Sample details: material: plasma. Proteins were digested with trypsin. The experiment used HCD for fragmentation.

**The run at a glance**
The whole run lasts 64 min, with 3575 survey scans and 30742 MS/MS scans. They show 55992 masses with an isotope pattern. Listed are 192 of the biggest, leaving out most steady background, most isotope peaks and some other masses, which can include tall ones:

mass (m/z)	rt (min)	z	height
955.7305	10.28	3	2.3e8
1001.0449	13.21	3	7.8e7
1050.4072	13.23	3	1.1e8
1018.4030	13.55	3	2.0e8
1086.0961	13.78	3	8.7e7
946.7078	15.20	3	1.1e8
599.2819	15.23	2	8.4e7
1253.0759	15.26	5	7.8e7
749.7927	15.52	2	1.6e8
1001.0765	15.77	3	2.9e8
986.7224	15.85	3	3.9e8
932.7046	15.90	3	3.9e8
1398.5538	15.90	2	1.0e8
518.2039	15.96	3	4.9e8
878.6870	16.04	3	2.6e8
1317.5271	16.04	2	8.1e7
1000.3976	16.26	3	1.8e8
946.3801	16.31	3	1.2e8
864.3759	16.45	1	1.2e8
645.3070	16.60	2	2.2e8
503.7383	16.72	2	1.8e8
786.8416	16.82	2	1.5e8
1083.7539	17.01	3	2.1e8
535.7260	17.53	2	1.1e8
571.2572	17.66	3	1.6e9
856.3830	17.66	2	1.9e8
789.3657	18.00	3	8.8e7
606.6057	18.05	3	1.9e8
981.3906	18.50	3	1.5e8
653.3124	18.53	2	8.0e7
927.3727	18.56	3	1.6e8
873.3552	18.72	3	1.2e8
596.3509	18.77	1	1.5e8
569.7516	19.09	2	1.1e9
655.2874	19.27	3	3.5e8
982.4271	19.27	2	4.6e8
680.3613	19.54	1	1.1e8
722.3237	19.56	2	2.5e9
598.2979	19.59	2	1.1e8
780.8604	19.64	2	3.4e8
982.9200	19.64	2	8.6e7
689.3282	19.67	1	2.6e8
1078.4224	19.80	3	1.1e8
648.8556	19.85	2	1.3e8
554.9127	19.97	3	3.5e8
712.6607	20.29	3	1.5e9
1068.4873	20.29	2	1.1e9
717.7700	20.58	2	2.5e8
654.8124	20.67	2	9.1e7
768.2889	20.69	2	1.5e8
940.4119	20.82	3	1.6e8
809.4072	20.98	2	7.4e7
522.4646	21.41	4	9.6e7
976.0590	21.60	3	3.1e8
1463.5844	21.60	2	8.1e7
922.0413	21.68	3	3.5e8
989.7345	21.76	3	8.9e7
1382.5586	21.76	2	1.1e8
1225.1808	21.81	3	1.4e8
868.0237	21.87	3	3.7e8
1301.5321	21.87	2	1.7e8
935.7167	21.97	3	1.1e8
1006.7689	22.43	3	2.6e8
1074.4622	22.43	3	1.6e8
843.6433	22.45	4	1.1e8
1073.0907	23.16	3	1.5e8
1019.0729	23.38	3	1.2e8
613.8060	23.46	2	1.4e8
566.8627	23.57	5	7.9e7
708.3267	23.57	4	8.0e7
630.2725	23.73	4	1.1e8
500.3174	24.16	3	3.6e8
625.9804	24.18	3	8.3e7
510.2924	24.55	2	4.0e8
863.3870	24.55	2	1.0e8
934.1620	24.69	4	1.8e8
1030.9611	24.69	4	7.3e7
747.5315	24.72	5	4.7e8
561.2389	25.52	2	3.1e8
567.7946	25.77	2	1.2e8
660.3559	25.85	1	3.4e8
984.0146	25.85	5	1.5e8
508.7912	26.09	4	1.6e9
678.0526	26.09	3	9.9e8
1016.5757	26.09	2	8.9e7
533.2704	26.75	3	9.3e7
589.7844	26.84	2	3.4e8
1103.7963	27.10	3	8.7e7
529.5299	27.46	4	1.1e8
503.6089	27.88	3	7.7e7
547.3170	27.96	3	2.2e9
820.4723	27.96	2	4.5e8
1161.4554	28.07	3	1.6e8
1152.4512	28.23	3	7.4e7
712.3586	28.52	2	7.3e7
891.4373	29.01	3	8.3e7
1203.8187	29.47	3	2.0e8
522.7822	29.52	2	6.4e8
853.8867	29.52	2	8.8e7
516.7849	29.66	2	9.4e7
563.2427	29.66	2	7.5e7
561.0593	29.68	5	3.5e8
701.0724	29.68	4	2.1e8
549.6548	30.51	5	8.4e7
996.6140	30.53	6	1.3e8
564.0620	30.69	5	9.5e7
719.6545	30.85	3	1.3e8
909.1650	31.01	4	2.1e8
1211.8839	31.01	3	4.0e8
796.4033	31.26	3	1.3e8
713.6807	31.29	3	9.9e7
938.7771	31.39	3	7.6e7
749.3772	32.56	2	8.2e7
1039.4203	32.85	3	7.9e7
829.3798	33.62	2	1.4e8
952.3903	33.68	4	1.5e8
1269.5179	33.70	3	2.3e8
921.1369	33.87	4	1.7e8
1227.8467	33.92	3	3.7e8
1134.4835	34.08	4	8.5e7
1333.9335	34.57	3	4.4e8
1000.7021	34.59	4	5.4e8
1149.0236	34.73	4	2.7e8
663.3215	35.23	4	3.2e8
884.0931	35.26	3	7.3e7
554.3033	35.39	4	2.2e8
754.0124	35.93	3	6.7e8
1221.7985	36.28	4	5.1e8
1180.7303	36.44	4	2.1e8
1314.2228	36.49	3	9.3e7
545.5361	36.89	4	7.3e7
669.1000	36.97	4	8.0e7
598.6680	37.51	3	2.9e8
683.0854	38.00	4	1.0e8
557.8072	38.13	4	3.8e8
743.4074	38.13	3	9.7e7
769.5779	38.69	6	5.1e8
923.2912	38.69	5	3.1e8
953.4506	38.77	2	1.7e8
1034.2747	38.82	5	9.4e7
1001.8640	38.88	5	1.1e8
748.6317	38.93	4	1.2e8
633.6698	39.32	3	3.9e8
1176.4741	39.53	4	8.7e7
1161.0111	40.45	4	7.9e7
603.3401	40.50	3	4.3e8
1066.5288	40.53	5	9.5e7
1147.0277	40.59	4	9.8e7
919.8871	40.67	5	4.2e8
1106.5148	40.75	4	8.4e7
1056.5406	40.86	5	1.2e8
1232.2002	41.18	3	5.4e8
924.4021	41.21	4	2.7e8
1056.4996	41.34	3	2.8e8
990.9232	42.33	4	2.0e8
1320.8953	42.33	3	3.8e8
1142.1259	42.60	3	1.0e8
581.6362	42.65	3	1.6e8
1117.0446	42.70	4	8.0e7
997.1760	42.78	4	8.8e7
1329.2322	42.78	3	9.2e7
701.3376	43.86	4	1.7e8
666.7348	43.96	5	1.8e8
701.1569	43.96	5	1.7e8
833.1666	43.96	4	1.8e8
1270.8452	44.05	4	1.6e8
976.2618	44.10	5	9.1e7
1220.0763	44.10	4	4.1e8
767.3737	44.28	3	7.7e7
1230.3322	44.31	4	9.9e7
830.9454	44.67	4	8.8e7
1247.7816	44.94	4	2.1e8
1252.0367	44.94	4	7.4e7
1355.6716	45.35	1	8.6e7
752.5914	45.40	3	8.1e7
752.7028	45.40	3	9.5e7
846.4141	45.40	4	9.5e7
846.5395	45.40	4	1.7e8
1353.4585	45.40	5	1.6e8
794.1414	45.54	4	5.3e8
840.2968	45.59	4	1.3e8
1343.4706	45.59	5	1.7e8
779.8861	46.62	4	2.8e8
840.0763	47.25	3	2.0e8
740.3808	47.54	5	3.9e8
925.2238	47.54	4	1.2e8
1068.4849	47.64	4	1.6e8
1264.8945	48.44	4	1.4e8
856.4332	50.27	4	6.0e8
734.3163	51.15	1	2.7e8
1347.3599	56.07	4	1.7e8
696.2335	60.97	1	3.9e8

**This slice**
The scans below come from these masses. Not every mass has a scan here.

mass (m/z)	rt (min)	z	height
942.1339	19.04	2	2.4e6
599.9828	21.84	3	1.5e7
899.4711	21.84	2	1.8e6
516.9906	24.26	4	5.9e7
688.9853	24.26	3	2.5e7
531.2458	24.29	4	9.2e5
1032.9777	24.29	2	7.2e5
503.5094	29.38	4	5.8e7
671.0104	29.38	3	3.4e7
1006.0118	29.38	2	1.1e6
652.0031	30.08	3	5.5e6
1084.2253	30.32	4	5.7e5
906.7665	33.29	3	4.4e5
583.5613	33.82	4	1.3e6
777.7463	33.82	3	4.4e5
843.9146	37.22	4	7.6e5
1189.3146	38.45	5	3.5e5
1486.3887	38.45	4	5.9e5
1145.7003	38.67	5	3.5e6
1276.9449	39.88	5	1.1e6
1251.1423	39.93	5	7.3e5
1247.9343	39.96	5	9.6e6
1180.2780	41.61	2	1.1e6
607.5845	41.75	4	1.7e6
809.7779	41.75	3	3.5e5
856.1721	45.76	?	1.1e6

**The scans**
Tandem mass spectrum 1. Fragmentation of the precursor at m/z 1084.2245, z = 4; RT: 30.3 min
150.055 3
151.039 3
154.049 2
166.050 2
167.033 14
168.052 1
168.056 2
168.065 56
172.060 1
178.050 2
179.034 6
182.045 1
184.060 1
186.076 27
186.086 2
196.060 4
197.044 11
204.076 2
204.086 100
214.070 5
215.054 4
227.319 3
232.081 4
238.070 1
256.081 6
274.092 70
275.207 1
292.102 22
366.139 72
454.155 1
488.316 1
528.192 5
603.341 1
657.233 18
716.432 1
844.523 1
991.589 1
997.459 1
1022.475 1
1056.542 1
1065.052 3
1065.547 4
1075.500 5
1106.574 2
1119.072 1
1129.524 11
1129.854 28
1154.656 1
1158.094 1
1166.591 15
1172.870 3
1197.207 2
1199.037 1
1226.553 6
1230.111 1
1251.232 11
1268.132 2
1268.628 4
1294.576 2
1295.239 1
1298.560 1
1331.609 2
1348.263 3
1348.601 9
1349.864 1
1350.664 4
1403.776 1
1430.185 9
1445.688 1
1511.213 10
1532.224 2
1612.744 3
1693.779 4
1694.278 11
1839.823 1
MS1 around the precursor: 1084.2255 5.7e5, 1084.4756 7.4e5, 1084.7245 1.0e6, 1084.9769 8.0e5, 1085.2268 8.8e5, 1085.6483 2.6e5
ID: LNAENN[+2204.7724]ATFYFKIDNVKK
Est. probability: 0.90
Ions assigned: ox HexNAc-2H2O 168.065; ox HexNAc-H2O 186.076; internal NA 186.086; ox HexNAc 204.086; ox NeuAc-H2O 274.092; y2 275.207; ox NeuAc 292.102; ox HexHexNAc 366.139; y4 488.316; ox Hex2HexNAc 528.192; y5 603.341; ox HexHexNAcNeuAc 657.233; y6 716.432; y7 844.523; y8 991.589; Y0++ 1065.052; Y0++ isotope 1065.547; y9 1154.656; Y1++ 1166.591; Y2++ 1268.132; Y2++ isotope 1268.628; Y4++ 1430.185; Y5++ 1511.213

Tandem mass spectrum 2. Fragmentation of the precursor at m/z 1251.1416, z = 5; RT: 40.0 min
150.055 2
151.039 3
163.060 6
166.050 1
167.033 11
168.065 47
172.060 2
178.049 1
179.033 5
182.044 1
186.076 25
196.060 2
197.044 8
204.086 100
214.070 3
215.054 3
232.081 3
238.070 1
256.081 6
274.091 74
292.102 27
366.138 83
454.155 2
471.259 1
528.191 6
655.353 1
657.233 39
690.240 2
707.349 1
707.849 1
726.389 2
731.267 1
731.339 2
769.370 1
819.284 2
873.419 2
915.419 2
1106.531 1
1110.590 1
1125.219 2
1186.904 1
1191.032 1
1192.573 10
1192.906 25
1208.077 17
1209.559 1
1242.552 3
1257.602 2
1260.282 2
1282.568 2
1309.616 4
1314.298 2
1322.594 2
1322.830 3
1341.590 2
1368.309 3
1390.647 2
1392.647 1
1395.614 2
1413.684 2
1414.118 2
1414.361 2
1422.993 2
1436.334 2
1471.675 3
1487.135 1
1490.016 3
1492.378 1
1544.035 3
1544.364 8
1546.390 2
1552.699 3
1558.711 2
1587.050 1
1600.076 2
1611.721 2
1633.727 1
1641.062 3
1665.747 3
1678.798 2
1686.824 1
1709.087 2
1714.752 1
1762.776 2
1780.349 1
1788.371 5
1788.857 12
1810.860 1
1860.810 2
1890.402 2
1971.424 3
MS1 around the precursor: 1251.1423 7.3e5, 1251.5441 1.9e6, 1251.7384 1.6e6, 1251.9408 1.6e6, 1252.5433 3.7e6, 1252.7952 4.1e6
ID: FSLLGHASISC[+57.0215]TVENETIGVWRPSPPTC[+57.0215]EK carrying about 2879 Da of N-glycan of unsettled composition
Est. probability: 0.90
Ions assigned: ox HexNAc-2H2O 168.065; ox HexNAc-H2O 186.076; ox HexNAc 204.086; ox NeuAc-H2O 274.091; ox NeuAc 292.102; ox HexHexNAc 366.138; ox Hex2HexNAc 528.191; b6 655.353; ox HexHexNAcNeuAc 657.233; y12++ 707.349; y12++ isotope 707.849; b7 726.389; y6 731.339; b16++ 873.419; y8 915.419; Y1+++ 1192.573; Y1+++ isotope 1192.906; y10 1257.602; Y2+++ 1260.282; Y3+++ 1314.298; Y4+++ 1368.309; y12 1413.684; Y0++ 1686.824; Y1++ 1788.371

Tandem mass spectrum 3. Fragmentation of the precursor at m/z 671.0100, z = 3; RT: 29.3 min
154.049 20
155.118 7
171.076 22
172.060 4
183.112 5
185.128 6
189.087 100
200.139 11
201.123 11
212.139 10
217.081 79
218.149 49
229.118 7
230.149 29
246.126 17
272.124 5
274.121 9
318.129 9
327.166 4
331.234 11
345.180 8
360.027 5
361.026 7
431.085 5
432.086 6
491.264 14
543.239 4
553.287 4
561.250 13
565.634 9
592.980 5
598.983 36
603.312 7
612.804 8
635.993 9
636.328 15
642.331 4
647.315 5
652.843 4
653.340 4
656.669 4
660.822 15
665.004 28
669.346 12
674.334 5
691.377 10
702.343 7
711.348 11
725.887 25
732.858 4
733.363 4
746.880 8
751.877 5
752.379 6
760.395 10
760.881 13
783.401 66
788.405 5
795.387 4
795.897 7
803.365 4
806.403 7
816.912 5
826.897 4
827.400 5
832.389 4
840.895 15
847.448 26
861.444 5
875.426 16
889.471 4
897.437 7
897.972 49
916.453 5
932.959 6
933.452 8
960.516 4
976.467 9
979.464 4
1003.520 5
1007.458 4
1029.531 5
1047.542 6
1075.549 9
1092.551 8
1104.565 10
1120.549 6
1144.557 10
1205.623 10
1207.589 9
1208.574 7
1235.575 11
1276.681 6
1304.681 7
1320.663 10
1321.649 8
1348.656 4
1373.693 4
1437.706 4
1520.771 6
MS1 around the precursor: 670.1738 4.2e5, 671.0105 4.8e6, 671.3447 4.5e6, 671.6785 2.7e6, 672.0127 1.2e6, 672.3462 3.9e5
ID: SETKDLLFRDDTVC[+57.0215]LAK
Est. probability: 0.99
Ions assigned: internal LA 185.128; a2 189.087; y2-H2O 200.139; y2-NH3 201.123; internal TK-H2O 212.139; b2 217.081; y2 218.149; internal DL 229.118; internal TK 230.149; internal C[+57.0215]L-CO 246.126; b5-H2O++ 272.124; internal C[+57.0215]L 274.121; b3 318.129; y3 331.234; y4 491.264; b5-H2O 543.239; b5 561.250; y15+++ 598.983; b10++ 603.312; y10++ 612.804; b11++ 660.822; precursor-H2O+++ 665.004; y11++ 669.346; b6 674.334; y6 691.377; b12-H2O++ 702.343; b12++ 711.348; y12++ 725.887; b13-H2O++ 751.877; b13-H2O++ isotope 752.379; b13++ 760.881; y13++ 783.401; y7 806.403; b14-NH3++ 832.389; b14++ 840.895; y14++ 847.448; b15++ 897.437; y15++ 897.972; b16++ 932.959; b10 1205.623

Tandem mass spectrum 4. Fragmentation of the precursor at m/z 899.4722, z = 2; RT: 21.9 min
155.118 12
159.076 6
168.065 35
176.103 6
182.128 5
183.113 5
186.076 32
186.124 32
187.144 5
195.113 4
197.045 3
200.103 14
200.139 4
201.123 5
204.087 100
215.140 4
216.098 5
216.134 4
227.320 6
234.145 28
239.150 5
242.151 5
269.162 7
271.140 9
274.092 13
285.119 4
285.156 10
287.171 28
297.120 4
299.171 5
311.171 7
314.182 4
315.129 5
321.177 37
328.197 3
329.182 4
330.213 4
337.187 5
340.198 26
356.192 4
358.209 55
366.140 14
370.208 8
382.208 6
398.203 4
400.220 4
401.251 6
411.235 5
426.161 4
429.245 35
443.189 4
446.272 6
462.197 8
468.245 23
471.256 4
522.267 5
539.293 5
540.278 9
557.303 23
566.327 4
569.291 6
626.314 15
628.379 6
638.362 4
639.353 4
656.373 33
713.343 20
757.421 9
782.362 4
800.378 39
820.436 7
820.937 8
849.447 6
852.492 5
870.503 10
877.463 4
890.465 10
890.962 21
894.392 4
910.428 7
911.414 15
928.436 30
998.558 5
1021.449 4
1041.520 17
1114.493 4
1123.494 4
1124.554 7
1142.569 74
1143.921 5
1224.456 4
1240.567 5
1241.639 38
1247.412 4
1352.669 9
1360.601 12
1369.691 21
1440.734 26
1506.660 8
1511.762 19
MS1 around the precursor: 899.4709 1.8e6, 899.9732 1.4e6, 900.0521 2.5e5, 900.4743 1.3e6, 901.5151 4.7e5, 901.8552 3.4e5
ID: TGKAAQVTIQSSGTFSSK
Est. probability: 0.99
Ions assigned: b2 159.076; internal VT-H2O 183.113; internal GK 186.124; internal TI-CO 187.144; internal AQ 200.103; internal KA 200.139; internal VT 201.123; internal TI 215.140; internal QS 216.098; y2-H2O 216.134; y2 234.145; internal IQ 242.151; b3-H2O 269.162; internal AAQ 271.140; b3 287.171; internal AQV 299.171; internal QVT-H2O 311.171; y3 321.177; internal GKAA 328.197; internal QVT 329.182; a4 330.213; b4-H2O 340.198; b4 358.209; internal AAQV 370.208; internal AQVT 400.220; a5 401.251; b5-H2O 411.235; b5 429.245; y4 468.245; b6-H2O 539.293; b6-NH3 540.278; b6 557.303; y5 569.291; y6 626.314; a7 628.379; b7-H2O 638.362; b7 656.373; y7 713.343; b8 757.421; y8-H2O 782.362; y8 800.378; y16++ 820.436; y16++ isotope 820.937; b9-H2O 852.492; b9 870.503; precursor-H2O++ 890.465; precursor-NH3++ 890.962; y9-H2O 910.428; y9-NH3 911.414; y9 928.436; b10 998.558; y10 1041.520; y11-H2O 1124.554; y11 1142.569; y12 1241.639; y13-NH3 1352.669; y13 1369.691; y14 1440.734; y15 1511.762

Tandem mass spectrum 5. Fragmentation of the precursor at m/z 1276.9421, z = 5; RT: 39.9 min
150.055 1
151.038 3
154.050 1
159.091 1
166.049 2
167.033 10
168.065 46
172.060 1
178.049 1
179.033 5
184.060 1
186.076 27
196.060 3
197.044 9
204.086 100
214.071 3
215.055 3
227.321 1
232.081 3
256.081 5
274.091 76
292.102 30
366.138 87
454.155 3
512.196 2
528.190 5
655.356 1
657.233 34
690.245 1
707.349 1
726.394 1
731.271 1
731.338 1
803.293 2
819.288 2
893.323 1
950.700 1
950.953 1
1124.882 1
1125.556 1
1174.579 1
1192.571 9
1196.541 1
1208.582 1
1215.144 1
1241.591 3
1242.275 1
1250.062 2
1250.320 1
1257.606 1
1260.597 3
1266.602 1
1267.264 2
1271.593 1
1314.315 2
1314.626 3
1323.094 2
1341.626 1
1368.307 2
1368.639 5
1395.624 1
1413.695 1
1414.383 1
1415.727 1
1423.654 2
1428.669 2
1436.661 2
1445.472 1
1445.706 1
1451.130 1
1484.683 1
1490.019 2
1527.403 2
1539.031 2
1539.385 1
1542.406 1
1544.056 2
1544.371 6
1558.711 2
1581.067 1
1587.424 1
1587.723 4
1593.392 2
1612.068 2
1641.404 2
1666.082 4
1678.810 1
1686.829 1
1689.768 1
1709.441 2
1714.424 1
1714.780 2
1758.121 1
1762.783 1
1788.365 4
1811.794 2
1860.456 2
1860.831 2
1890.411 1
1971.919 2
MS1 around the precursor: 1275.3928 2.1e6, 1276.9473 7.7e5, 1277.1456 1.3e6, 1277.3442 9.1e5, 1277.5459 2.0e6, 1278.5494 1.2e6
ID: unknown

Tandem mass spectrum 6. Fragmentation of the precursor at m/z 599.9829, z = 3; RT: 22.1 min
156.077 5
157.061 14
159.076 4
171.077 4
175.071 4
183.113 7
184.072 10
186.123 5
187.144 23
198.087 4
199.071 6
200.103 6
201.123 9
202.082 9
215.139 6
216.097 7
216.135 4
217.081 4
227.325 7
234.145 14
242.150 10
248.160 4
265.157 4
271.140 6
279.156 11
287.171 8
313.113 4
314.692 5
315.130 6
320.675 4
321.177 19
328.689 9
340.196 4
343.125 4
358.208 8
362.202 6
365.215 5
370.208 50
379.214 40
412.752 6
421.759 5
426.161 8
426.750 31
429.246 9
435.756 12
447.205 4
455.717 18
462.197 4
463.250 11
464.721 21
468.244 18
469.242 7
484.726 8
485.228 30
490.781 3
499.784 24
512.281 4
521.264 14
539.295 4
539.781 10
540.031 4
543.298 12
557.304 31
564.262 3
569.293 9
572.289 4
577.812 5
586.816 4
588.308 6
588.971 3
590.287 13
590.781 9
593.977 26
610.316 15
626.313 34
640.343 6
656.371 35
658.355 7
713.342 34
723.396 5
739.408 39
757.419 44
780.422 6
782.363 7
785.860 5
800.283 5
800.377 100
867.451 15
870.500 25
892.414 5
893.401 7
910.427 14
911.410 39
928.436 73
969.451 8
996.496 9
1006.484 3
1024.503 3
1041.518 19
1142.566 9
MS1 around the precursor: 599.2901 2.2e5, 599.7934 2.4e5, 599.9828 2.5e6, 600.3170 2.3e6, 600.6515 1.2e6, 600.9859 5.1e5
Same neutral mass as scan 4, at another charge and at about the same time. The peaks in common include scan 4's y4, y5, y6, y7, y8, y9, y10 and y11.
ID: TGKAAQVTIQSSGTFSSK
Est. probability: 0.99
Ions assigned: internal SS-H2O 157.061; b2 159.076; internal SS 175.071; internal VT-H2O 183.113; internal GK 186.123; internal TI-CO 187.144; internal QS-H2O 198.087; internal AQ 200.103; internal VT 201.123; internal TI 215.139; internal QS 216.097; y2-H2O 216.135; y2 234.145; internal IQ 242.150; internal AAQ 271.140; b6++ 279.156; b3 287.171; y3 321.177; b7++ 328.689; b4-H2O 340.196; b4 358.208; b8-H2O++ 370.208; b8++ 379.214; b9-H2O++ 426.750; b5 429.246; b9++ 435.756; y9-H2O++ 455.717; y9++ 464.721; y4 468.244; b10-H2O++ 490.781; b10++ 499.784; y10++ 521.264; b6-H2O 539.295; b11++ 543.298; b6 557.304; y5 569.293; b12-H2O++ 577.812; b12++ 586.816; precursor-H2O+++ 593.977; y6 626.313; b7 656.371; y7 713.342; b8-H2O 739.408; b8 757.419; y8-H2O 782.363; y8 800.377; b9 870.500; y9-H2O 910.427; y9-NH3 911.410; y9 928.436; y10-NH3 1024.503; y10 1041.518; y11 1142.566

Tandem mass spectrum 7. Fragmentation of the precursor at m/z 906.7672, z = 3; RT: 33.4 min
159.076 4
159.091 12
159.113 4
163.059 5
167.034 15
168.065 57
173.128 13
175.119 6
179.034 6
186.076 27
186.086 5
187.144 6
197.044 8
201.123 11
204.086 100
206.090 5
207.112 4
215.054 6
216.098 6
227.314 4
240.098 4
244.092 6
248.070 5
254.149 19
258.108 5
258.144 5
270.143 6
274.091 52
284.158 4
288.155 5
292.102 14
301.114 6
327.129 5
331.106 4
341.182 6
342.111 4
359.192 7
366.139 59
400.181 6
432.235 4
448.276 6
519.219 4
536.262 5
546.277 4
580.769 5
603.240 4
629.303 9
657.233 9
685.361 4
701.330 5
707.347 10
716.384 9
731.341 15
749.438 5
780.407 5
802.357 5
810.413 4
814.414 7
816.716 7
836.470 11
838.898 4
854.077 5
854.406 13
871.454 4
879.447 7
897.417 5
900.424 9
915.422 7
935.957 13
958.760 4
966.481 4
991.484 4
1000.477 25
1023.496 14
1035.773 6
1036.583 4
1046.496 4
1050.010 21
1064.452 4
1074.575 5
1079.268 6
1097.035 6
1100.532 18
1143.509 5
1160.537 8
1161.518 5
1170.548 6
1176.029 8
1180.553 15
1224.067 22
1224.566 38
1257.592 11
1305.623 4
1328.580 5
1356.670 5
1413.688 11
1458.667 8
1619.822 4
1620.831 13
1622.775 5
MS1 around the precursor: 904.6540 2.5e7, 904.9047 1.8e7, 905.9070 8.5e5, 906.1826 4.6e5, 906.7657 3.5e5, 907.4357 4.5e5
ID: ASISC[+57.0215]TVENETIGVWRPSPPTC[+57.0215]EK
Est. probability: 0.99
Ions assigned: b2 159.076; immonium W 159.091; b3-H2O 254.149; y2-H2O 258.144; internal SIS-H2O 270.143; internal SIS 288.155; b4-H2O 341.182; b4 359.192; b5 519.219; y9++ 536.262; y10++ 629.303; b7-H2O 701.330; y12++ 707.347; y6 731.341; y14++ 814.414; y22+++ 854.077; y22+++ isotope 854.406; y8-H2O 897.417; y8 915.422; y16++ 935.957; y17-H2O++ 991.484; y17++ 1000.477; y18++ 1050.010; y19++ 1100.532; y20++ 1180.553; y21++ 1224.067; y21++ isotope 1224.566; y10 1257.592; y11 1356.670; y12 1413.688

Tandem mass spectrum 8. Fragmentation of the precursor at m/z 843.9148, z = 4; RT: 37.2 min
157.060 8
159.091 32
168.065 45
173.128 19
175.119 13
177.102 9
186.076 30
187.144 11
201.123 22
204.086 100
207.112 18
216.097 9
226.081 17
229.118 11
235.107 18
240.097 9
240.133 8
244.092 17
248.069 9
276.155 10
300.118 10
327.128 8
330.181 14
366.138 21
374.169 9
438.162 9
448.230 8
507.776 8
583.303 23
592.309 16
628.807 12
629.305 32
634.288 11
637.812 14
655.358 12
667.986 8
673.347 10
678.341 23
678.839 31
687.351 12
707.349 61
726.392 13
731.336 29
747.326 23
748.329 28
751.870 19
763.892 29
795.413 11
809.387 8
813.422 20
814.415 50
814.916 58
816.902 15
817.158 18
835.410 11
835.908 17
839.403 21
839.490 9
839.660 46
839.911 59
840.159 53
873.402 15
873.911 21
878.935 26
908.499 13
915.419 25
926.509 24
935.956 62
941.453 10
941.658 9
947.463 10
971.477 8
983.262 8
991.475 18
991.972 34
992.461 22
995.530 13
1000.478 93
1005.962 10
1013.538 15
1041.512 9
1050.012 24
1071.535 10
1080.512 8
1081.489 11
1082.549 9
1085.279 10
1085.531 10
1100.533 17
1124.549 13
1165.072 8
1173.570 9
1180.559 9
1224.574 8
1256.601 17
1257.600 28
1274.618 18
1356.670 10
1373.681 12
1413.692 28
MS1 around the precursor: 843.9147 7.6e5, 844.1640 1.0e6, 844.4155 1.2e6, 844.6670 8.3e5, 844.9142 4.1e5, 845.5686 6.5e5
Against scan 7, the neutral mass is about 654.35 Da heavier. Shared peaks include scan 7's y12, y12++, y14++, y16++, y17++, y18++, y19++ and y20++. Moved by the same mass: scan 7's b2 to 813.422 (b8 here), b4 to 1013.538 (b10 here), b5 to 1173.570 (b11 here).
ID: FSLLGHASISC[+57.0215]TVENETIGVWRPSPPTC[+57.0215]EK
Est. probability: 0.99
Ions assigned: immonium W 159.091; internal SL-CO 173.128; internal SL 201.123; a2 207.112; internal EN-CO 216.097; internal EN-H2O 226.081; internal VE 229.118; b2 235.107; internal EN 244.092; internal SC[+57.0215] 248.069; y2 276.155; b3-H2O 330.181; b12-H2O++ 628.807; y10++ 629.305; y5 634.288; b12++ 637.812; b6 655.358; b13-H2O++ 678.341; y11++ 678.839; b13++ 687.351; y12++ 707.349; b7 726.392; y6 731.336; b14++ 751.870; y13++ 763.892; b8-H2O 795.413; b8 813.422; y14++ 814.415; y14++ isotope 814.916; precursor-H2O++++ 839.403; precursor-NH3++++ 839.660; precursor-NH3++++ isotope 839.911; precursor-NH3++++ 2nd isotope 840.159; b16++ 873.402; b16++ isotope 873.911; y15++ 878.935; b9-H2O 908.499; y8 915.419; b9 926.509; y16++ 935.956; y17-H2O++ 991.475; y17-NH3++ 991.972; b10-H2O 995.530; y17++ 1000.478; b10 1013.538; y18++ 1050.012; y19++ 1100.533; b11 1173.570; y20++ 1180.559; b12-H2O 1256.601; y10 1257.600; b12 1274.618; y11 1356.670; b13 1373.681; y12 1413.692

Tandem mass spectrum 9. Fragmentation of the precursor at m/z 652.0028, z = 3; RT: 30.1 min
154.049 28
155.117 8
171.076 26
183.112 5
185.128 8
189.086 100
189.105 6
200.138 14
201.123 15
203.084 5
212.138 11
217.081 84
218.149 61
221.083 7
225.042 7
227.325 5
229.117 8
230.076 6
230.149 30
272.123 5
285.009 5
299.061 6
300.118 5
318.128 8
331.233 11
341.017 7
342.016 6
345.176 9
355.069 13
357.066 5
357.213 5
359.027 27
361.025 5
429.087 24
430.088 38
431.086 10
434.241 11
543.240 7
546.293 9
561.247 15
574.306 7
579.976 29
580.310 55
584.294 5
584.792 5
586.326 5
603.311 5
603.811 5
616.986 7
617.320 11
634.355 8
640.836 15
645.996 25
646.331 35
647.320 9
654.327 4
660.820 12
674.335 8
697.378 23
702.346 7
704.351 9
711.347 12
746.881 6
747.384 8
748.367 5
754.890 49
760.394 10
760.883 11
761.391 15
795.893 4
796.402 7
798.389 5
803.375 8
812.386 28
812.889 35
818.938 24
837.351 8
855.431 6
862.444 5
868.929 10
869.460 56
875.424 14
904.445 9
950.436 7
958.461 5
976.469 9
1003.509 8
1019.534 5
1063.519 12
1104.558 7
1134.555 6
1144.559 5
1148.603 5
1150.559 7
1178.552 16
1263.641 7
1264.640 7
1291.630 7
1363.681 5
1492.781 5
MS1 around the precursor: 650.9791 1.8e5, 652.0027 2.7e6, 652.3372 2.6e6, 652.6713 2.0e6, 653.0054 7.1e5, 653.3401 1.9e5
Relative to scan 3, the neutral mass is about 57.02 Da lighter. The peaks in common include that scan's b5, b6, b10++, b11++, b12++, b13++, y2 and y3. Shifted by that mass, divided by the ion's charge: that scan's b14++ to 812.386, b15++ to 868.929, b16++ to 904.445, y4 to 434.241, y6 to 634.355.
ID: SETKDLLFRDDTVCLAK
Est. probability: 0.99
Ions assigned: internal LA 185.128; a2 189.086; y2-H2O 200.138; y2-NH3 201.123; internal VC 203.084; internal TK-H2O 212.138; b2 217.081; y2 218.149; internal DL 229.117; internal TK 230.149; b5-H2O++ 272.123; b3-H2O 300.118; b3 318.128; y3 331.233; internal TKD 345.176; internal KDL 357.213; y4 434.241; b5-H2O 543.240; y14+++ 546.293; b5 561.247; y15+++ 579.976; y15+++ isotope 580.310; y10++ 584.294; y10++ isotope 584.792; b10++ 603.311; b10++ isotope 603.811; y6 634.355; y11++ 640.836; precursor-H2O+++ 645.996; precursor-NH3+++ 646.331; b11++ 660.820; b6 674.335; y12++ 697.378; b12-H2O++ 702.346; b12++ 711.347; y13++ 754.890; b13++ 760.883; b13++ isotope 761.391; b14-H2O++ 803.375; b14++ 812.386; b14++ isotope 812.889; y14++ 818.938; b15++ 868.929; y15++ 869.460; b16++ 904.445; y10-NH3 1150.559; y11-NH3 1263.641; y11-NH3 isotope 1264.640

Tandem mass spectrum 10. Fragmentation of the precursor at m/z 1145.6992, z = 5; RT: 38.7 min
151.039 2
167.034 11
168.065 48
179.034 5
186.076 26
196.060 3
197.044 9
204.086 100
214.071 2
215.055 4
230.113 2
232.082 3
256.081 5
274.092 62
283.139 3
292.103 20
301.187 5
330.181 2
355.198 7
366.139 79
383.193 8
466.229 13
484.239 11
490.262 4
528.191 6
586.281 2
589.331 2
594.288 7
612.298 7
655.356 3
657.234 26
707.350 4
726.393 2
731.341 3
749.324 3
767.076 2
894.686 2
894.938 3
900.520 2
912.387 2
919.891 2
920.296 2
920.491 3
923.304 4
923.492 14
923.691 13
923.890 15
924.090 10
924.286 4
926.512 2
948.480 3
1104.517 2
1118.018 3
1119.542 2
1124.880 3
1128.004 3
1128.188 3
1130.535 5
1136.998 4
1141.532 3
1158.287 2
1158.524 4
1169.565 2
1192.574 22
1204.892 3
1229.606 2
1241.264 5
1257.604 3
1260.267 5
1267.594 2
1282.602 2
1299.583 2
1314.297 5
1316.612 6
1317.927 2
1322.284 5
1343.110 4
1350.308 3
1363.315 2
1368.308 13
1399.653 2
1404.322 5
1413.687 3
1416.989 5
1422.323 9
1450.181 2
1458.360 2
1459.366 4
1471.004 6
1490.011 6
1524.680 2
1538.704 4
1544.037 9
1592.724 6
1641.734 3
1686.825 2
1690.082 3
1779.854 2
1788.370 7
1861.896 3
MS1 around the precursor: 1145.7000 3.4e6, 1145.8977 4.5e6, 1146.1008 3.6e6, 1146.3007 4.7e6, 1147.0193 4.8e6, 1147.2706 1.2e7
ID: FSLLGHASISC[+57.0215]TVEN[+2350.8304]ETIGVWRPSPPTC[+57.0215]EK at M+1
Est. probability: 0.90
Ions assigned: ox HexNAc-2H2O 168.065; ox HexNAc-H2O 186.076; ox HexNAc 204.086; ox NeuAc-H2O 274.092; ox NeuAc 292.103; b3-H2O 330.181; ox HexHexNAc 366.139; internal SPPT 383.193; ox Hex2HexNAc 528.191; b6 655.356; ox HexHexNAcNeuAc 657.234; y12++ 707.350; b7 726.393; y6 731.341; Y1++++ 894.686; Y1++++ isotope 894.938; b9 926.512; Y0+++ 1124.880; Y1+++ 1192.574; b22++ 1229.606; Y1+Fuc+++ 1241.264; y10 1257.604; Y2+++ 1260.267; Y3+++ 1314.297; Y4+++ 1368.308; y12 1413.687; Y5+++ 1422.323; Y0++ 1686.825; Y1++ 1788.370

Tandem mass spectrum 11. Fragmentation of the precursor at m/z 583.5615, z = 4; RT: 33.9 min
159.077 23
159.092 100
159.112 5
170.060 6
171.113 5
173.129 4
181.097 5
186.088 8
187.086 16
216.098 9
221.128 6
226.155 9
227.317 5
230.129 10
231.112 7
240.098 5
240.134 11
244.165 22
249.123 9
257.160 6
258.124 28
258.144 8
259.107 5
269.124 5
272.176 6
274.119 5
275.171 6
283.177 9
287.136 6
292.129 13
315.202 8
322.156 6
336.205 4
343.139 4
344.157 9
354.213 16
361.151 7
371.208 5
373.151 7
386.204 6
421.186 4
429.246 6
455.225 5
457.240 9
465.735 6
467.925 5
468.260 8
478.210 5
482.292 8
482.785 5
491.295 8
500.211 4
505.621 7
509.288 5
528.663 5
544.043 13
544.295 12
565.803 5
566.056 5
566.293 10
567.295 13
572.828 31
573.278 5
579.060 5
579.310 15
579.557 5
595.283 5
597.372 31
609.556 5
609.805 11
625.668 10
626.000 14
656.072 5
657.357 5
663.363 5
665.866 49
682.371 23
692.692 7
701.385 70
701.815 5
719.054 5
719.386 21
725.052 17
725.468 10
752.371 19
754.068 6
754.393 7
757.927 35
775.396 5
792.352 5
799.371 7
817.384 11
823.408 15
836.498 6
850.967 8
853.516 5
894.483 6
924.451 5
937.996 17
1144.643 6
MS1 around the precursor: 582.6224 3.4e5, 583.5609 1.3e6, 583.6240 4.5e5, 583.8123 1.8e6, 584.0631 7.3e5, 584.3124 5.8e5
ID: ASQGISSWLAWYQQKPGKAPK
Est. probability: 0.99
Ions assigned: b2 159.077; immonium W 159.092; internal GI 171.113; internal QG 186.088; internal SQ 216.098; y2-H2O 226.155; internal AW-CO 230.129; internal GIS-H2O 240.134; y2 244.165; internal QK 257.160; internal AW 258.124; internal GIS 258.144; b3-H2O 269.124; internal SW 274.119; internal KPG 283.177; b3 287.136; internal YQ 292.129; y3 315.202; internal SSW-H2O 343.139; b4 344.157; internal QKP 354.213; internal SSW 361.151; internal WLA 371.208; internal SQGI 386.204; internal AWY 421.186; a5 429.246; b5 457.240; y12+++ 467.925; internal WYQ 478.210; y9-NH3++ 482.785; y9++ 491.295; y13+++ 505.621; y19++++ 544.043; y19++++ isotope 544.295; y20++++ 565.803; y20++++ isotope 566.056; y10++ 572.828; precursor-H2O++++ 579.060; precursor-NH3++++ 579.310; precursor-NH3++++ isotope 579.557; y6 597.372; y16+++ 625.668; y16+++ isotope 626.000; y11-NH3++ 657.357; y17+++ 663.363; y11++ 665.866; y18+++ 682.371; y12++ 701.385; y19+++ 725.052; y7 725.468; y20+++ 754.068; y13++ 757.927; b8-H2O 799.371; b8 817.384; y8-NH3 836.498; y14++ 850.967; y15++ 894.483; y16++ 937.996; y10 1144.643

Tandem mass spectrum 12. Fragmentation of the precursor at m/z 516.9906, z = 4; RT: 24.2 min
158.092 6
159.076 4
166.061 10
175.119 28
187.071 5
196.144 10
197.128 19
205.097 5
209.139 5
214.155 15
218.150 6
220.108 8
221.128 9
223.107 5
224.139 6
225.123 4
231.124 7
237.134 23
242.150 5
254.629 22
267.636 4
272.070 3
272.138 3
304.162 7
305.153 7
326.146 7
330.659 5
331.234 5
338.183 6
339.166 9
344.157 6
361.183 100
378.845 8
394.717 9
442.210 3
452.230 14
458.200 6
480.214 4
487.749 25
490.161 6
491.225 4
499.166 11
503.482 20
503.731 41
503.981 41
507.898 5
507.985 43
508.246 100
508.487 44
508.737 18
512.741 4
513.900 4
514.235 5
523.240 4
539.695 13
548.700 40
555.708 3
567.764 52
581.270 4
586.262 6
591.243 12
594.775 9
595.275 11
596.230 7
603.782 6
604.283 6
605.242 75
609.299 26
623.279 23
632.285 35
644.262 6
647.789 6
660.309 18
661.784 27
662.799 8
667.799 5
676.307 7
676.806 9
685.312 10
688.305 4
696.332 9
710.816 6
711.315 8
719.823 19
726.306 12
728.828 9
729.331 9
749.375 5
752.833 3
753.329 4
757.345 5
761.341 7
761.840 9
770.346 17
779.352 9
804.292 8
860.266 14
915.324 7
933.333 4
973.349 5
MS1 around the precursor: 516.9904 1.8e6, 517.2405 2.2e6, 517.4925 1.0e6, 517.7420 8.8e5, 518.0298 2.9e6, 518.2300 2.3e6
ID: QLNYKHYDGSYSTFGER
Est. probability: 0.99
Ions assigned: y1-NH3 158.092; y1 175.119; a2 214.155; b2-H2O 224.139; b2-NH3 225.123; b2 242.150; y4++ 254.629; y2 304.162; y5++ 305.153; b3-H2O 338.183; b3-NH3 339.166; y3-NH3 344.157; y3 361.183; y4-NH3 491.225; y4 508.246; b8-NH3++ 523.240; b10-H2O++ 594.775; b10-H2O++ isotope 595.275; b10++ 603.782; b10++ isotope 604.283; y5 609.299; b11-H2O++ 676.307; b11-NH3++ 676.806; b11++ 685.312; y6 696.332; b12-H2O++ 719.823; b12++ 728.828; b12++ isotope 729.331; b13-H2O++ 770.346; b13++ 779.352

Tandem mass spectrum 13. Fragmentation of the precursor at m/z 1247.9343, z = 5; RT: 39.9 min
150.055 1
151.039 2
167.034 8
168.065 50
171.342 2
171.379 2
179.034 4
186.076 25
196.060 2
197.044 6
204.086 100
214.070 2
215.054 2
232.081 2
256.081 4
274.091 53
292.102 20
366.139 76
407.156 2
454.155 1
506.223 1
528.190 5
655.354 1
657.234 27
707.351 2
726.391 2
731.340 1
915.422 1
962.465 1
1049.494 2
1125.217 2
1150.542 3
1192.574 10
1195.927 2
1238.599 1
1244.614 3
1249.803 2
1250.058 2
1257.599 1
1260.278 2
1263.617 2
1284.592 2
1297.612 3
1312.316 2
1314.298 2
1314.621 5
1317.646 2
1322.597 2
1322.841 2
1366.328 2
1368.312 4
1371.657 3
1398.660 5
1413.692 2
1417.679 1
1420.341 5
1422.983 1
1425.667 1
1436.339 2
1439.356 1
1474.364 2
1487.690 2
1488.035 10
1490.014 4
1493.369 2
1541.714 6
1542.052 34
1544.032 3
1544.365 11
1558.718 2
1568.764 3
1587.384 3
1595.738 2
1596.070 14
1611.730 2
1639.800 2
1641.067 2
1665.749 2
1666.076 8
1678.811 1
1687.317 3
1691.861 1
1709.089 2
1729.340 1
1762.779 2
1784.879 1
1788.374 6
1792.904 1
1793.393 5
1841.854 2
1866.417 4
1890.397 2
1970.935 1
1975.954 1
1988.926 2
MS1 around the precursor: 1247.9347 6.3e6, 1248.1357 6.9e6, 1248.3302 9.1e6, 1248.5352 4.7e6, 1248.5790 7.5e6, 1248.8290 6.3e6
ID: FSLLGHASISC[+57.0215]TVEN[+2861.0001]ETIGVWRPSPPTC[+57.0215]EK at M+2
Est. probability: 0.90
Ions assigned: ox HexNAc-2H2O 168.065; ox HexNAc-H2O 186.076; ox HexNAc 204.086; ox NeuAc-H2O 274.091; ox NeuAc 292.102; ox HexHexNAc 366.139; ox Hex2HexNAc 528.190; b6 655.354; ox HexHexNAcNeuAc 657.234; y12++ 707.351; b7 726.391; y6 731.340; y8 915.422; Y1+++ 1192.574; y10 1257.599; Y2+++ 1260.278; Y3+++ 1314.298; Y3+++ isotope 1314.621; Y4+++ 1368.312; y12 1413.692; Y1++ 1788.374; Y3++ 1970.935

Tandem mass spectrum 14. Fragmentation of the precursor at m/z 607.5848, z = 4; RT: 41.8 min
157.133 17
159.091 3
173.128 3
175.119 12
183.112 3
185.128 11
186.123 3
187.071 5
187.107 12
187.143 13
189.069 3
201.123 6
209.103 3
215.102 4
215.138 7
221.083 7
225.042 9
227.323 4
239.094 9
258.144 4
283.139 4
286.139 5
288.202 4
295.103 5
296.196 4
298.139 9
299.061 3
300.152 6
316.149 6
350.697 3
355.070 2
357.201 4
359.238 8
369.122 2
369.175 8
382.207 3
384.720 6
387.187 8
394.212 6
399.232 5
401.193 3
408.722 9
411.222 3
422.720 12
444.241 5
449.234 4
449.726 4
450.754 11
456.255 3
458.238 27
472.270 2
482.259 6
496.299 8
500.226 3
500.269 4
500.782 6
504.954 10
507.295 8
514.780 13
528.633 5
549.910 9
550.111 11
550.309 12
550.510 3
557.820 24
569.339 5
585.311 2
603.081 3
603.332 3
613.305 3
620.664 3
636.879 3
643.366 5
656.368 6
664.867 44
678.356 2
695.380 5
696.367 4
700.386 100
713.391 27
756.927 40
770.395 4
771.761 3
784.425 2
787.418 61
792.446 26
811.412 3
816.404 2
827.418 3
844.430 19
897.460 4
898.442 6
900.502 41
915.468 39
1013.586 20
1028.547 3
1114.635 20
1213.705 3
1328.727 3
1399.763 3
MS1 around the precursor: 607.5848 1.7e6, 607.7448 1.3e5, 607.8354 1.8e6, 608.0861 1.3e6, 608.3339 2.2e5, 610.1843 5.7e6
ID: NGKVGLSGMAIADVTLLSGFHALR
Est. probability: 0.99
Ions assigned: internal AI-CO 157.133; internal LS-CO 173.128; y1 175.119; internal LS-H2O 183.112; internal AI 185.128; internal GK 186.123; internal AD 187.071; internal DV-CO 187.107; internal TL-CO 187.143; internal GM 189.069; internal LS 201.123; internal HA 209.103; internal DV 215.102; internal TL 215.138; internal GLS 258.144; b3-NH3 283.139; internal ADV 286.139; y2 288.202; internal DVT-H2O 298.139; internal IAD 300.152; internal DVT 316.149; y6++ 350.697; b8++ 357.201; y3 359.238; b4-NH3 382.207; internal ADVT 387.187; y7++ 394.212; b4 399.232; b9++ 422.720; b10-H2O++ 449.234; b10-NH3++ 449.726; y8++ 450.754; b5 456.255; b10++ 458.238; y4 496.299; y14+++ 504.954; y9++ 507.295; b11++ 514.780; y15+++ 528.633; y10++ 557.820; b6 569.339; precursor-H2O++++ 603.081; precursor-NH3++++ 603.332; y5 643.366; b7 656.368; y12++ 664.867; b8-H2O 695.380; b8-NH3 696.367; y6 700.386; b8 713.391; y14++ 756.927; y7-NH3 770.395; y23+++ 771.761; y7 787.418; y15++ 792.446; b9 844.430; b10-H2O 897.460; b10-NH3 898.442; y8 900.502; b10 915.468; y9 1013.586; b11 1028.547; y10 1114.635; y11 1213.705; y12 1328.727; y13 1399.763

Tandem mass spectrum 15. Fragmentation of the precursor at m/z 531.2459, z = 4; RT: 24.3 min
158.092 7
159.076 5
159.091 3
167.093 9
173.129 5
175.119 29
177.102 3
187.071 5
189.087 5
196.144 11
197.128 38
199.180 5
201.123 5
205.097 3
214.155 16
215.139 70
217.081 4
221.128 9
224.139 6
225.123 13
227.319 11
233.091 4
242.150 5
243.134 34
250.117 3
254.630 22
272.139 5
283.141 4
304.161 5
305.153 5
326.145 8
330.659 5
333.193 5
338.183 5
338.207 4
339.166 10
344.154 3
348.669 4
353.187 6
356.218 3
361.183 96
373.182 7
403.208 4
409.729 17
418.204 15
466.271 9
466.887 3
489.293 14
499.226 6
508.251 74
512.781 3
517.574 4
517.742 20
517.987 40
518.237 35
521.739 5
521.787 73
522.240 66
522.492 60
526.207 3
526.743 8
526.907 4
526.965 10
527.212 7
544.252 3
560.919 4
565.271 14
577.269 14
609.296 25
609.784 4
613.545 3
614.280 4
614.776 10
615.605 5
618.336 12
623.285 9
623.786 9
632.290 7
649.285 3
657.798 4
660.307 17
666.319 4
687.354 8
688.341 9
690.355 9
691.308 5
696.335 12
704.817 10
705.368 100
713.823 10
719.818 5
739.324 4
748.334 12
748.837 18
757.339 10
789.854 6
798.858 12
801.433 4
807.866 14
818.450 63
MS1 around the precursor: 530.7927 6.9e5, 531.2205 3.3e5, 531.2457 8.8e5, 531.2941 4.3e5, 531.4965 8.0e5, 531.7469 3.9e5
ID: QLNYKH[+57.0215]YDGSYSTFGER
Est. probability: 0.35
Close rivals: QLNYK[+57.0215]HYDGSYSTFGER, probability 0.30; QLNYKHYD[+57.0215]GSYSTFGER, probability 0.05
The fragments leave the site open.
Ions assigned (first sequence): y1-NH3 158.092; y1 175.119; a2 214.155; b2-H2O 224.139; b2-NH3 225.123; b2 242.150; y4++ 254.630; y2 304.161; y5++ 305.153; b3-H2O 338.183; b3-NH3 339.166; y3-NH3 344.154; y6++ 348.669; y3 361.183; y4 508.251; precursor-H2O++++ 526.743; y5 609.296; b10-H2O++ 623.285; b10-H2O++ isotope 623.786; b10++ 632.290; y6 696.335; b11-H2O++ 704.817; b11++ 713.823; b12-H2O++ 748.334; b12-H2O++ isotope 748.837; b12++ 757.339; b13-H2O++ 798.858; b13++ 807.866

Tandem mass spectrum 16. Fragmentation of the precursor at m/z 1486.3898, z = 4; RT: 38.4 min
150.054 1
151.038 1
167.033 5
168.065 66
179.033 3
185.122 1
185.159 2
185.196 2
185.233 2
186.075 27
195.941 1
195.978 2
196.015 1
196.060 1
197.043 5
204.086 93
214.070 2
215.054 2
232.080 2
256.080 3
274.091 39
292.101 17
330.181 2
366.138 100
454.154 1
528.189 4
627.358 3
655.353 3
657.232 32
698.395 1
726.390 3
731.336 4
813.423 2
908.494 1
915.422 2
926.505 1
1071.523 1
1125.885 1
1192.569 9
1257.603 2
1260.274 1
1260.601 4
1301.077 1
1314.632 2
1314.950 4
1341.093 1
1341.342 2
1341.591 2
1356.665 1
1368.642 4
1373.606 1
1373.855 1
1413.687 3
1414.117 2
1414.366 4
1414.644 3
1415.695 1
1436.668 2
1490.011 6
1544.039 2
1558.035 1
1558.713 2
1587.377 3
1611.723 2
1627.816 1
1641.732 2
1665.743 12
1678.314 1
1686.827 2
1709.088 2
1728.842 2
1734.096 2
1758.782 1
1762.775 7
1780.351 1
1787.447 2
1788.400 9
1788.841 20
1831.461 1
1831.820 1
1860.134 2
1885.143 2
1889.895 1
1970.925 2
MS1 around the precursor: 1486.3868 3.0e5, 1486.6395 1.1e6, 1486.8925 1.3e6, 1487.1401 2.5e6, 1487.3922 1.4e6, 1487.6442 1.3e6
ID: FSLLGHASISC[+57.0215]TVEN[+2569.9046]ETIGVWRPSPPTC[+57.0215]EK
Est. probability: 0.90
Ions assigned: ox HexNAc-2H2O 168.065; ox HexNAc-H2O 186.075; ox HexNAc 204.086; ox NeuAc-H2O 274.091; ox NeuAc 292.101; b3-H2O 330.181; ox HexHexNAc 366.138; ox Hex2HexNAc 528.189; a6 627.358; b6 655.353; ox HexHexNAcNeuAc 657.232; a7 698.395; b7 726.390; y6 731.336; b8 813.423; b9-H2O 908.494; y8 915.422; b9 926.505; y9 1071.523; Y1+++ 1192.569; y10 1257.603; Y2+++ 1260.274; Y2+++ isotope 1260.601; y11 1356.665; y12 1413.687; y14 1627.816; Y0++ 1686.827; Y2++ 1889.895; Y3++ 1970.925

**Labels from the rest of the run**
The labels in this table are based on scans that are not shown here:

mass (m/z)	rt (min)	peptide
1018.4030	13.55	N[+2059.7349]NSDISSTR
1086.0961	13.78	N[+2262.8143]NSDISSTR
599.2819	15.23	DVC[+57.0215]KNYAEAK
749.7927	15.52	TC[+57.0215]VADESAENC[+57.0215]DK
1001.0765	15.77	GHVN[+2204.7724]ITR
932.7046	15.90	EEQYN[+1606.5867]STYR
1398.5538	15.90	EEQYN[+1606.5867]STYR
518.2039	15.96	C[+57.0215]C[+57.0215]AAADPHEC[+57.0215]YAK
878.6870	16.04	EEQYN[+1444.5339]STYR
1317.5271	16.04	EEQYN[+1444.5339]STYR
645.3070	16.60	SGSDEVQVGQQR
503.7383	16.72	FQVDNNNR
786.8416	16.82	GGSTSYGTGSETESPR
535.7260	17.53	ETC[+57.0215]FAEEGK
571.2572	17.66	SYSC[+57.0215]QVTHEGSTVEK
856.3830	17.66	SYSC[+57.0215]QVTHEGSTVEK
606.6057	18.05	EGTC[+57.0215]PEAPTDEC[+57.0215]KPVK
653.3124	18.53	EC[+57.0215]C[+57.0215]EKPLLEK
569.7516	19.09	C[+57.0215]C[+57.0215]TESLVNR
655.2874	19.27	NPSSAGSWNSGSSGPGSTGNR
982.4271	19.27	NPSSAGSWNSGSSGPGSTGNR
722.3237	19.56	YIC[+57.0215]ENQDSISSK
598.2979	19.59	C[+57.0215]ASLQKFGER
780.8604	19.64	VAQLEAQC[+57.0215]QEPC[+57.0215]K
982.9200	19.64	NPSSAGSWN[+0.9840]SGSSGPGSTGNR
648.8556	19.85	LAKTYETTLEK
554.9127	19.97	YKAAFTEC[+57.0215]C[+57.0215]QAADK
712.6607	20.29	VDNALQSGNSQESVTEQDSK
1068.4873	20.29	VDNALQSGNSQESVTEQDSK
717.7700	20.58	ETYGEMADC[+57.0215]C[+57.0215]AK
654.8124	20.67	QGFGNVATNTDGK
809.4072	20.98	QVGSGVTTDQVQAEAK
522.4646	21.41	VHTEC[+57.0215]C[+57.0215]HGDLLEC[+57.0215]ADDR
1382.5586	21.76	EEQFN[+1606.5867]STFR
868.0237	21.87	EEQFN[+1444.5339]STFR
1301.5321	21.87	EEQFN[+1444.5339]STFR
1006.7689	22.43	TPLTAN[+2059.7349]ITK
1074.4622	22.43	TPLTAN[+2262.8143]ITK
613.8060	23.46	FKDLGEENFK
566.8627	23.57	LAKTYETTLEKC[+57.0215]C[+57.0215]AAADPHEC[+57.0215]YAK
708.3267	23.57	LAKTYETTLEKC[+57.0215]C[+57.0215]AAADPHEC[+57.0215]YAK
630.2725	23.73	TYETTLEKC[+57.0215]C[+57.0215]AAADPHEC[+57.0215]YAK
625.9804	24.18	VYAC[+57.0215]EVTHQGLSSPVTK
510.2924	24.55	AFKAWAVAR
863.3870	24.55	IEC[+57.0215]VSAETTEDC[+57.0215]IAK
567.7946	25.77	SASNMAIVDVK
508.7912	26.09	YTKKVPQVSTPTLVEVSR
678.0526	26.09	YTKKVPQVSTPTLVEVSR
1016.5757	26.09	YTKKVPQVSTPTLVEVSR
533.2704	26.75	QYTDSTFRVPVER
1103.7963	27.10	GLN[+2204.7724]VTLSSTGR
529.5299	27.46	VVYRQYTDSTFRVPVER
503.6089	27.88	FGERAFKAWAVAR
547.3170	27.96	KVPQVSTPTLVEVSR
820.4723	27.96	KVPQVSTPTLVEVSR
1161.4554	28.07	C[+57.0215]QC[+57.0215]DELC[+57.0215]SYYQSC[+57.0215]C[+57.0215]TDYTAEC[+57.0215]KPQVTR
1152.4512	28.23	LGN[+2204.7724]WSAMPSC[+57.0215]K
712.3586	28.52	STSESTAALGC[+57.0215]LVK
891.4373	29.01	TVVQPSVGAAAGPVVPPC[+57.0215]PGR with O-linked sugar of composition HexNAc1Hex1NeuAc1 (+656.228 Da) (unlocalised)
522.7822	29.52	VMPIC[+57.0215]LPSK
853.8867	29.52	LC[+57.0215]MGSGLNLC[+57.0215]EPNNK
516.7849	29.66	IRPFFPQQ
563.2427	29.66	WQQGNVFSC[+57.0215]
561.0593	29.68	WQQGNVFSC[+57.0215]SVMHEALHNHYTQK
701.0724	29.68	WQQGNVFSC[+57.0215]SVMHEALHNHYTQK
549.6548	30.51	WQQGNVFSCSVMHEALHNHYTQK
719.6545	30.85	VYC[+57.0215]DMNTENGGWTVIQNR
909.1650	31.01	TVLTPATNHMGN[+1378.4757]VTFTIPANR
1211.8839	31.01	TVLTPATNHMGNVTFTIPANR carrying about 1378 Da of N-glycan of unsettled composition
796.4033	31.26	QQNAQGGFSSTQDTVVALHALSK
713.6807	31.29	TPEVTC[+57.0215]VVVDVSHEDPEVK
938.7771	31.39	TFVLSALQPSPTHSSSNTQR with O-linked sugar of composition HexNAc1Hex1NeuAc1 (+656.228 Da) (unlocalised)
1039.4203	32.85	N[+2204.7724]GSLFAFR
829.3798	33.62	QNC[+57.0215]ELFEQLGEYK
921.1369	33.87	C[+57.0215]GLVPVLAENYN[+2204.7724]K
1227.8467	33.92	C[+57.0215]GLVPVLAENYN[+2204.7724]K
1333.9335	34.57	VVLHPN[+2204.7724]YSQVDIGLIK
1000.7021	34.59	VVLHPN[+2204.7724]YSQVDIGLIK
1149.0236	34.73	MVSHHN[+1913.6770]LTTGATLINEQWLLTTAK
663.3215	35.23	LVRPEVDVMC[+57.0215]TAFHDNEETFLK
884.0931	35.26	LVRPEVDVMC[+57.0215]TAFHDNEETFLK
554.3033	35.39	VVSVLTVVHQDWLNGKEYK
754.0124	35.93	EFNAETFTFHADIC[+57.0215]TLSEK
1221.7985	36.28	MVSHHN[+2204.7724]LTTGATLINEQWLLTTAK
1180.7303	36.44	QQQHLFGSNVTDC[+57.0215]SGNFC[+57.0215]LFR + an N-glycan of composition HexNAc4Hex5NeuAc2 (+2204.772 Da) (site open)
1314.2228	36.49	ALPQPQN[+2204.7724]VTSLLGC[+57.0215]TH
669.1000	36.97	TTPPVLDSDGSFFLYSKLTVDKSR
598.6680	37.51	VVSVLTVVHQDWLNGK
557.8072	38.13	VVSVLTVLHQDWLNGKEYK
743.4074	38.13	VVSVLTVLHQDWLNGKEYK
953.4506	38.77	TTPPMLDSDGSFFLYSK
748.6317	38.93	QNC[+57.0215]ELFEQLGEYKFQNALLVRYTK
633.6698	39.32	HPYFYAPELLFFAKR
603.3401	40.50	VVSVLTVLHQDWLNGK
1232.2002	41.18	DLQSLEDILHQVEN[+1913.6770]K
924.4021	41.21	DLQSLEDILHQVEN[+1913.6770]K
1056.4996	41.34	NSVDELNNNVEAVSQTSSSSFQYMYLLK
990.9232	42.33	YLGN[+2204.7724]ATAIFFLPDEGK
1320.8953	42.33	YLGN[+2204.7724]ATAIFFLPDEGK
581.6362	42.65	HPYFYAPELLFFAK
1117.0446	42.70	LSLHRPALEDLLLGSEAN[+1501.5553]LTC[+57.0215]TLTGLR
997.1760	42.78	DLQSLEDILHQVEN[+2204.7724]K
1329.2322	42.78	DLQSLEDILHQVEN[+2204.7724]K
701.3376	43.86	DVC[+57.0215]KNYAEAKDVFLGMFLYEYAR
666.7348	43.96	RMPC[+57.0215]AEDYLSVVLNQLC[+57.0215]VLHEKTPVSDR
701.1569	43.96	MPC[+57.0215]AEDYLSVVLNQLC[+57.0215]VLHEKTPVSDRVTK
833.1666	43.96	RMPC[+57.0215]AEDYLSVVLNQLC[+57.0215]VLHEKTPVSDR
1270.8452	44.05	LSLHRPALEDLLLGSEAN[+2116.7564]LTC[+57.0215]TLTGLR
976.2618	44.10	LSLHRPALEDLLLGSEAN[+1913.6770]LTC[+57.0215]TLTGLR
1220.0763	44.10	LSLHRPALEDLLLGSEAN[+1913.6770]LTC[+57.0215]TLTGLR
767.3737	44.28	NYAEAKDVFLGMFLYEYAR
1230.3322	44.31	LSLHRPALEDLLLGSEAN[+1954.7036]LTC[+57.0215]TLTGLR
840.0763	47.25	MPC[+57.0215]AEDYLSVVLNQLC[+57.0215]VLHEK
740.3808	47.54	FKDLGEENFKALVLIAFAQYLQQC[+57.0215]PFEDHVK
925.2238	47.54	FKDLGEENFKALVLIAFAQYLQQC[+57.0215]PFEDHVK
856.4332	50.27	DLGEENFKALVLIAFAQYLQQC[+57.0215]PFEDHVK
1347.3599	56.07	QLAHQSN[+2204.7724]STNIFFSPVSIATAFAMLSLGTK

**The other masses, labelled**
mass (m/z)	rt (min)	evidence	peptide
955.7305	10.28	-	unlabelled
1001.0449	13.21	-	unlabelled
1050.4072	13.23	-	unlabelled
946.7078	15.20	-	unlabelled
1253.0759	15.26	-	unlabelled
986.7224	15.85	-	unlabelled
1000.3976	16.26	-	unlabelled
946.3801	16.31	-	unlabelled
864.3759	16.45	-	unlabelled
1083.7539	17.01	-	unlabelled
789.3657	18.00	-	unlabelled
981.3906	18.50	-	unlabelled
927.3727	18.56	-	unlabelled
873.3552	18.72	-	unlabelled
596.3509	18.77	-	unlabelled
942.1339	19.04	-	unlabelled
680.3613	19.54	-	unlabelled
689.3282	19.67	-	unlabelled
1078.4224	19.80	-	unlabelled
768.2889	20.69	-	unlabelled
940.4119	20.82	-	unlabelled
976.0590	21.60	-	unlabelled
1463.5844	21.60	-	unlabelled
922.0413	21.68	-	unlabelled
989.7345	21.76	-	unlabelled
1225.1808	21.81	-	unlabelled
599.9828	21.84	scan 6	TGKAAQVTIQSSGTFSSK
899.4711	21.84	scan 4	TGKAAQVTIQSSGTFSSK
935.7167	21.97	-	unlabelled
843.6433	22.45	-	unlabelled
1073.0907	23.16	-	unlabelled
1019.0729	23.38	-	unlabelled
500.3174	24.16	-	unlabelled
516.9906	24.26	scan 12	QLNYKHYDGSYSTFGER
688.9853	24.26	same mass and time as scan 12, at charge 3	QLNYKHYDGSYSTFGER
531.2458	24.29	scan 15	QLNYKH[+57.0215]YDGSYSTFGER (only a guess)
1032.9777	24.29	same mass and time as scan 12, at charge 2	QLNYKHYDGSYSTFGER
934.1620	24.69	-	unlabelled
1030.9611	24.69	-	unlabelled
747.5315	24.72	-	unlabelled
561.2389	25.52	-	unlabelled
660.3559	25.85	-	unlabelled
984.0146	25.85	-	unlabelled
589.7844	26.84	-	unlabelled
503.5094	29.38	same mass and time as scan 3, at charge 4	SETKDLLFRDDTVC[+57.0215]LAK
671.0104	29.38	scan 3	SETKDLLFRDDTVC[+57.0215]LAK
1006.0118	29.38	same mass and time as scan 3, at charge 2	SETKDLLFRDDTVC[+57.0215]LAK
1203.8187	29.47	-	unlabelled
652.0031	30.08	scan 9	SETKDLLFRDDTVCLAK
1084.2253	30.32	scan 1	LNAENN[+2204.7724]ATFYFKIDNVKK
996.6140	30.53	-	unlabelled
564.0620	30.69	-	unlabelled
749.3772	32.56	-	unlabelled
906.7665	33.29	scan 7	ASISC[+57.0215]TVENETIGVWRPSPPTC[+57.0215]EK
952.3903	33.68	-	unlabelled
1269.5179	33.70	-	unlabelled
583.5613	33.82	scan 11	ASQGISSWLAWYQQKPGKAPK
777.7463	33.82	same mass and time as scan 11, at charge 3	ASQGISSWLAWYQQKPGKAPK
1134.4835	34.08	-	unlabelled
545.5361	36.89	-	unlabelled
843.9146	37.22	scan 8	FSLLGHASISC[+57.0215]TVENETIGVWRPSPPTC[+57.0215]EK
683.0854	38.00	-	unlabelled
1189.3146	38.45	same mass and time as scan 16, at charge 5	FSLLGHASISC[+57.0215]TVEN[+2569.9046]ETIGVWRPSPPTC[+57.0215]EK
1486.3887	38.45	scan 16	FSLLGHASISC[+57.0215]TVEN[+2569.9046]ETIGVWRPSPPTC[+57.0215]EK
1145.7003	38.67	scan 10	FSLLGHASISC[+57.0215]TVEN[+2350.8304]ETIGVWRPSPPTC[+57.0215]EK at M+1
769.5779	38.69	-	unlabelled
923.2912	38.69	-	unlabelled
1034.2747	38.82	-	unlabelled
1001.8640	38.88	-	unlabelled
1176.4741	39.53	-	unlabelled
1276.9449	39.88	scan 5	unlabelled
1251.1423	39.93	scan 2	FSLLGHASISC[+57.0215]TVENETIGVWRPSPPTC[+57.0215]EK, glycosylated (about 2879 Da of glycan, composition uncertain)
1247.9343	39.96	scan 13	FSLLGHASISC[+57.0215]TVEN[+2861.0001]ETIGVWRPSPPTC[+57.0215]EK at M+2
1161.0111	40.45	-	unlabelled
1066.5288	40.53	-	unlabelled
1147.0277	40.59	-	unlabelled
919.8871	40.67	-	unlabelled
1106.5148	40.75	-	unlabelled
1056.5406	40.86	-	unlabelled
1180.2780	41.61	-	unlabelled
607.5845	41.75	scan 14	NGKVGLSGMAIADVTLLSGFHALR
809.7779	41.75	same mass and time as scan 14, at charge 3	NGKVGLSGMAIADVTLLSGFHALR
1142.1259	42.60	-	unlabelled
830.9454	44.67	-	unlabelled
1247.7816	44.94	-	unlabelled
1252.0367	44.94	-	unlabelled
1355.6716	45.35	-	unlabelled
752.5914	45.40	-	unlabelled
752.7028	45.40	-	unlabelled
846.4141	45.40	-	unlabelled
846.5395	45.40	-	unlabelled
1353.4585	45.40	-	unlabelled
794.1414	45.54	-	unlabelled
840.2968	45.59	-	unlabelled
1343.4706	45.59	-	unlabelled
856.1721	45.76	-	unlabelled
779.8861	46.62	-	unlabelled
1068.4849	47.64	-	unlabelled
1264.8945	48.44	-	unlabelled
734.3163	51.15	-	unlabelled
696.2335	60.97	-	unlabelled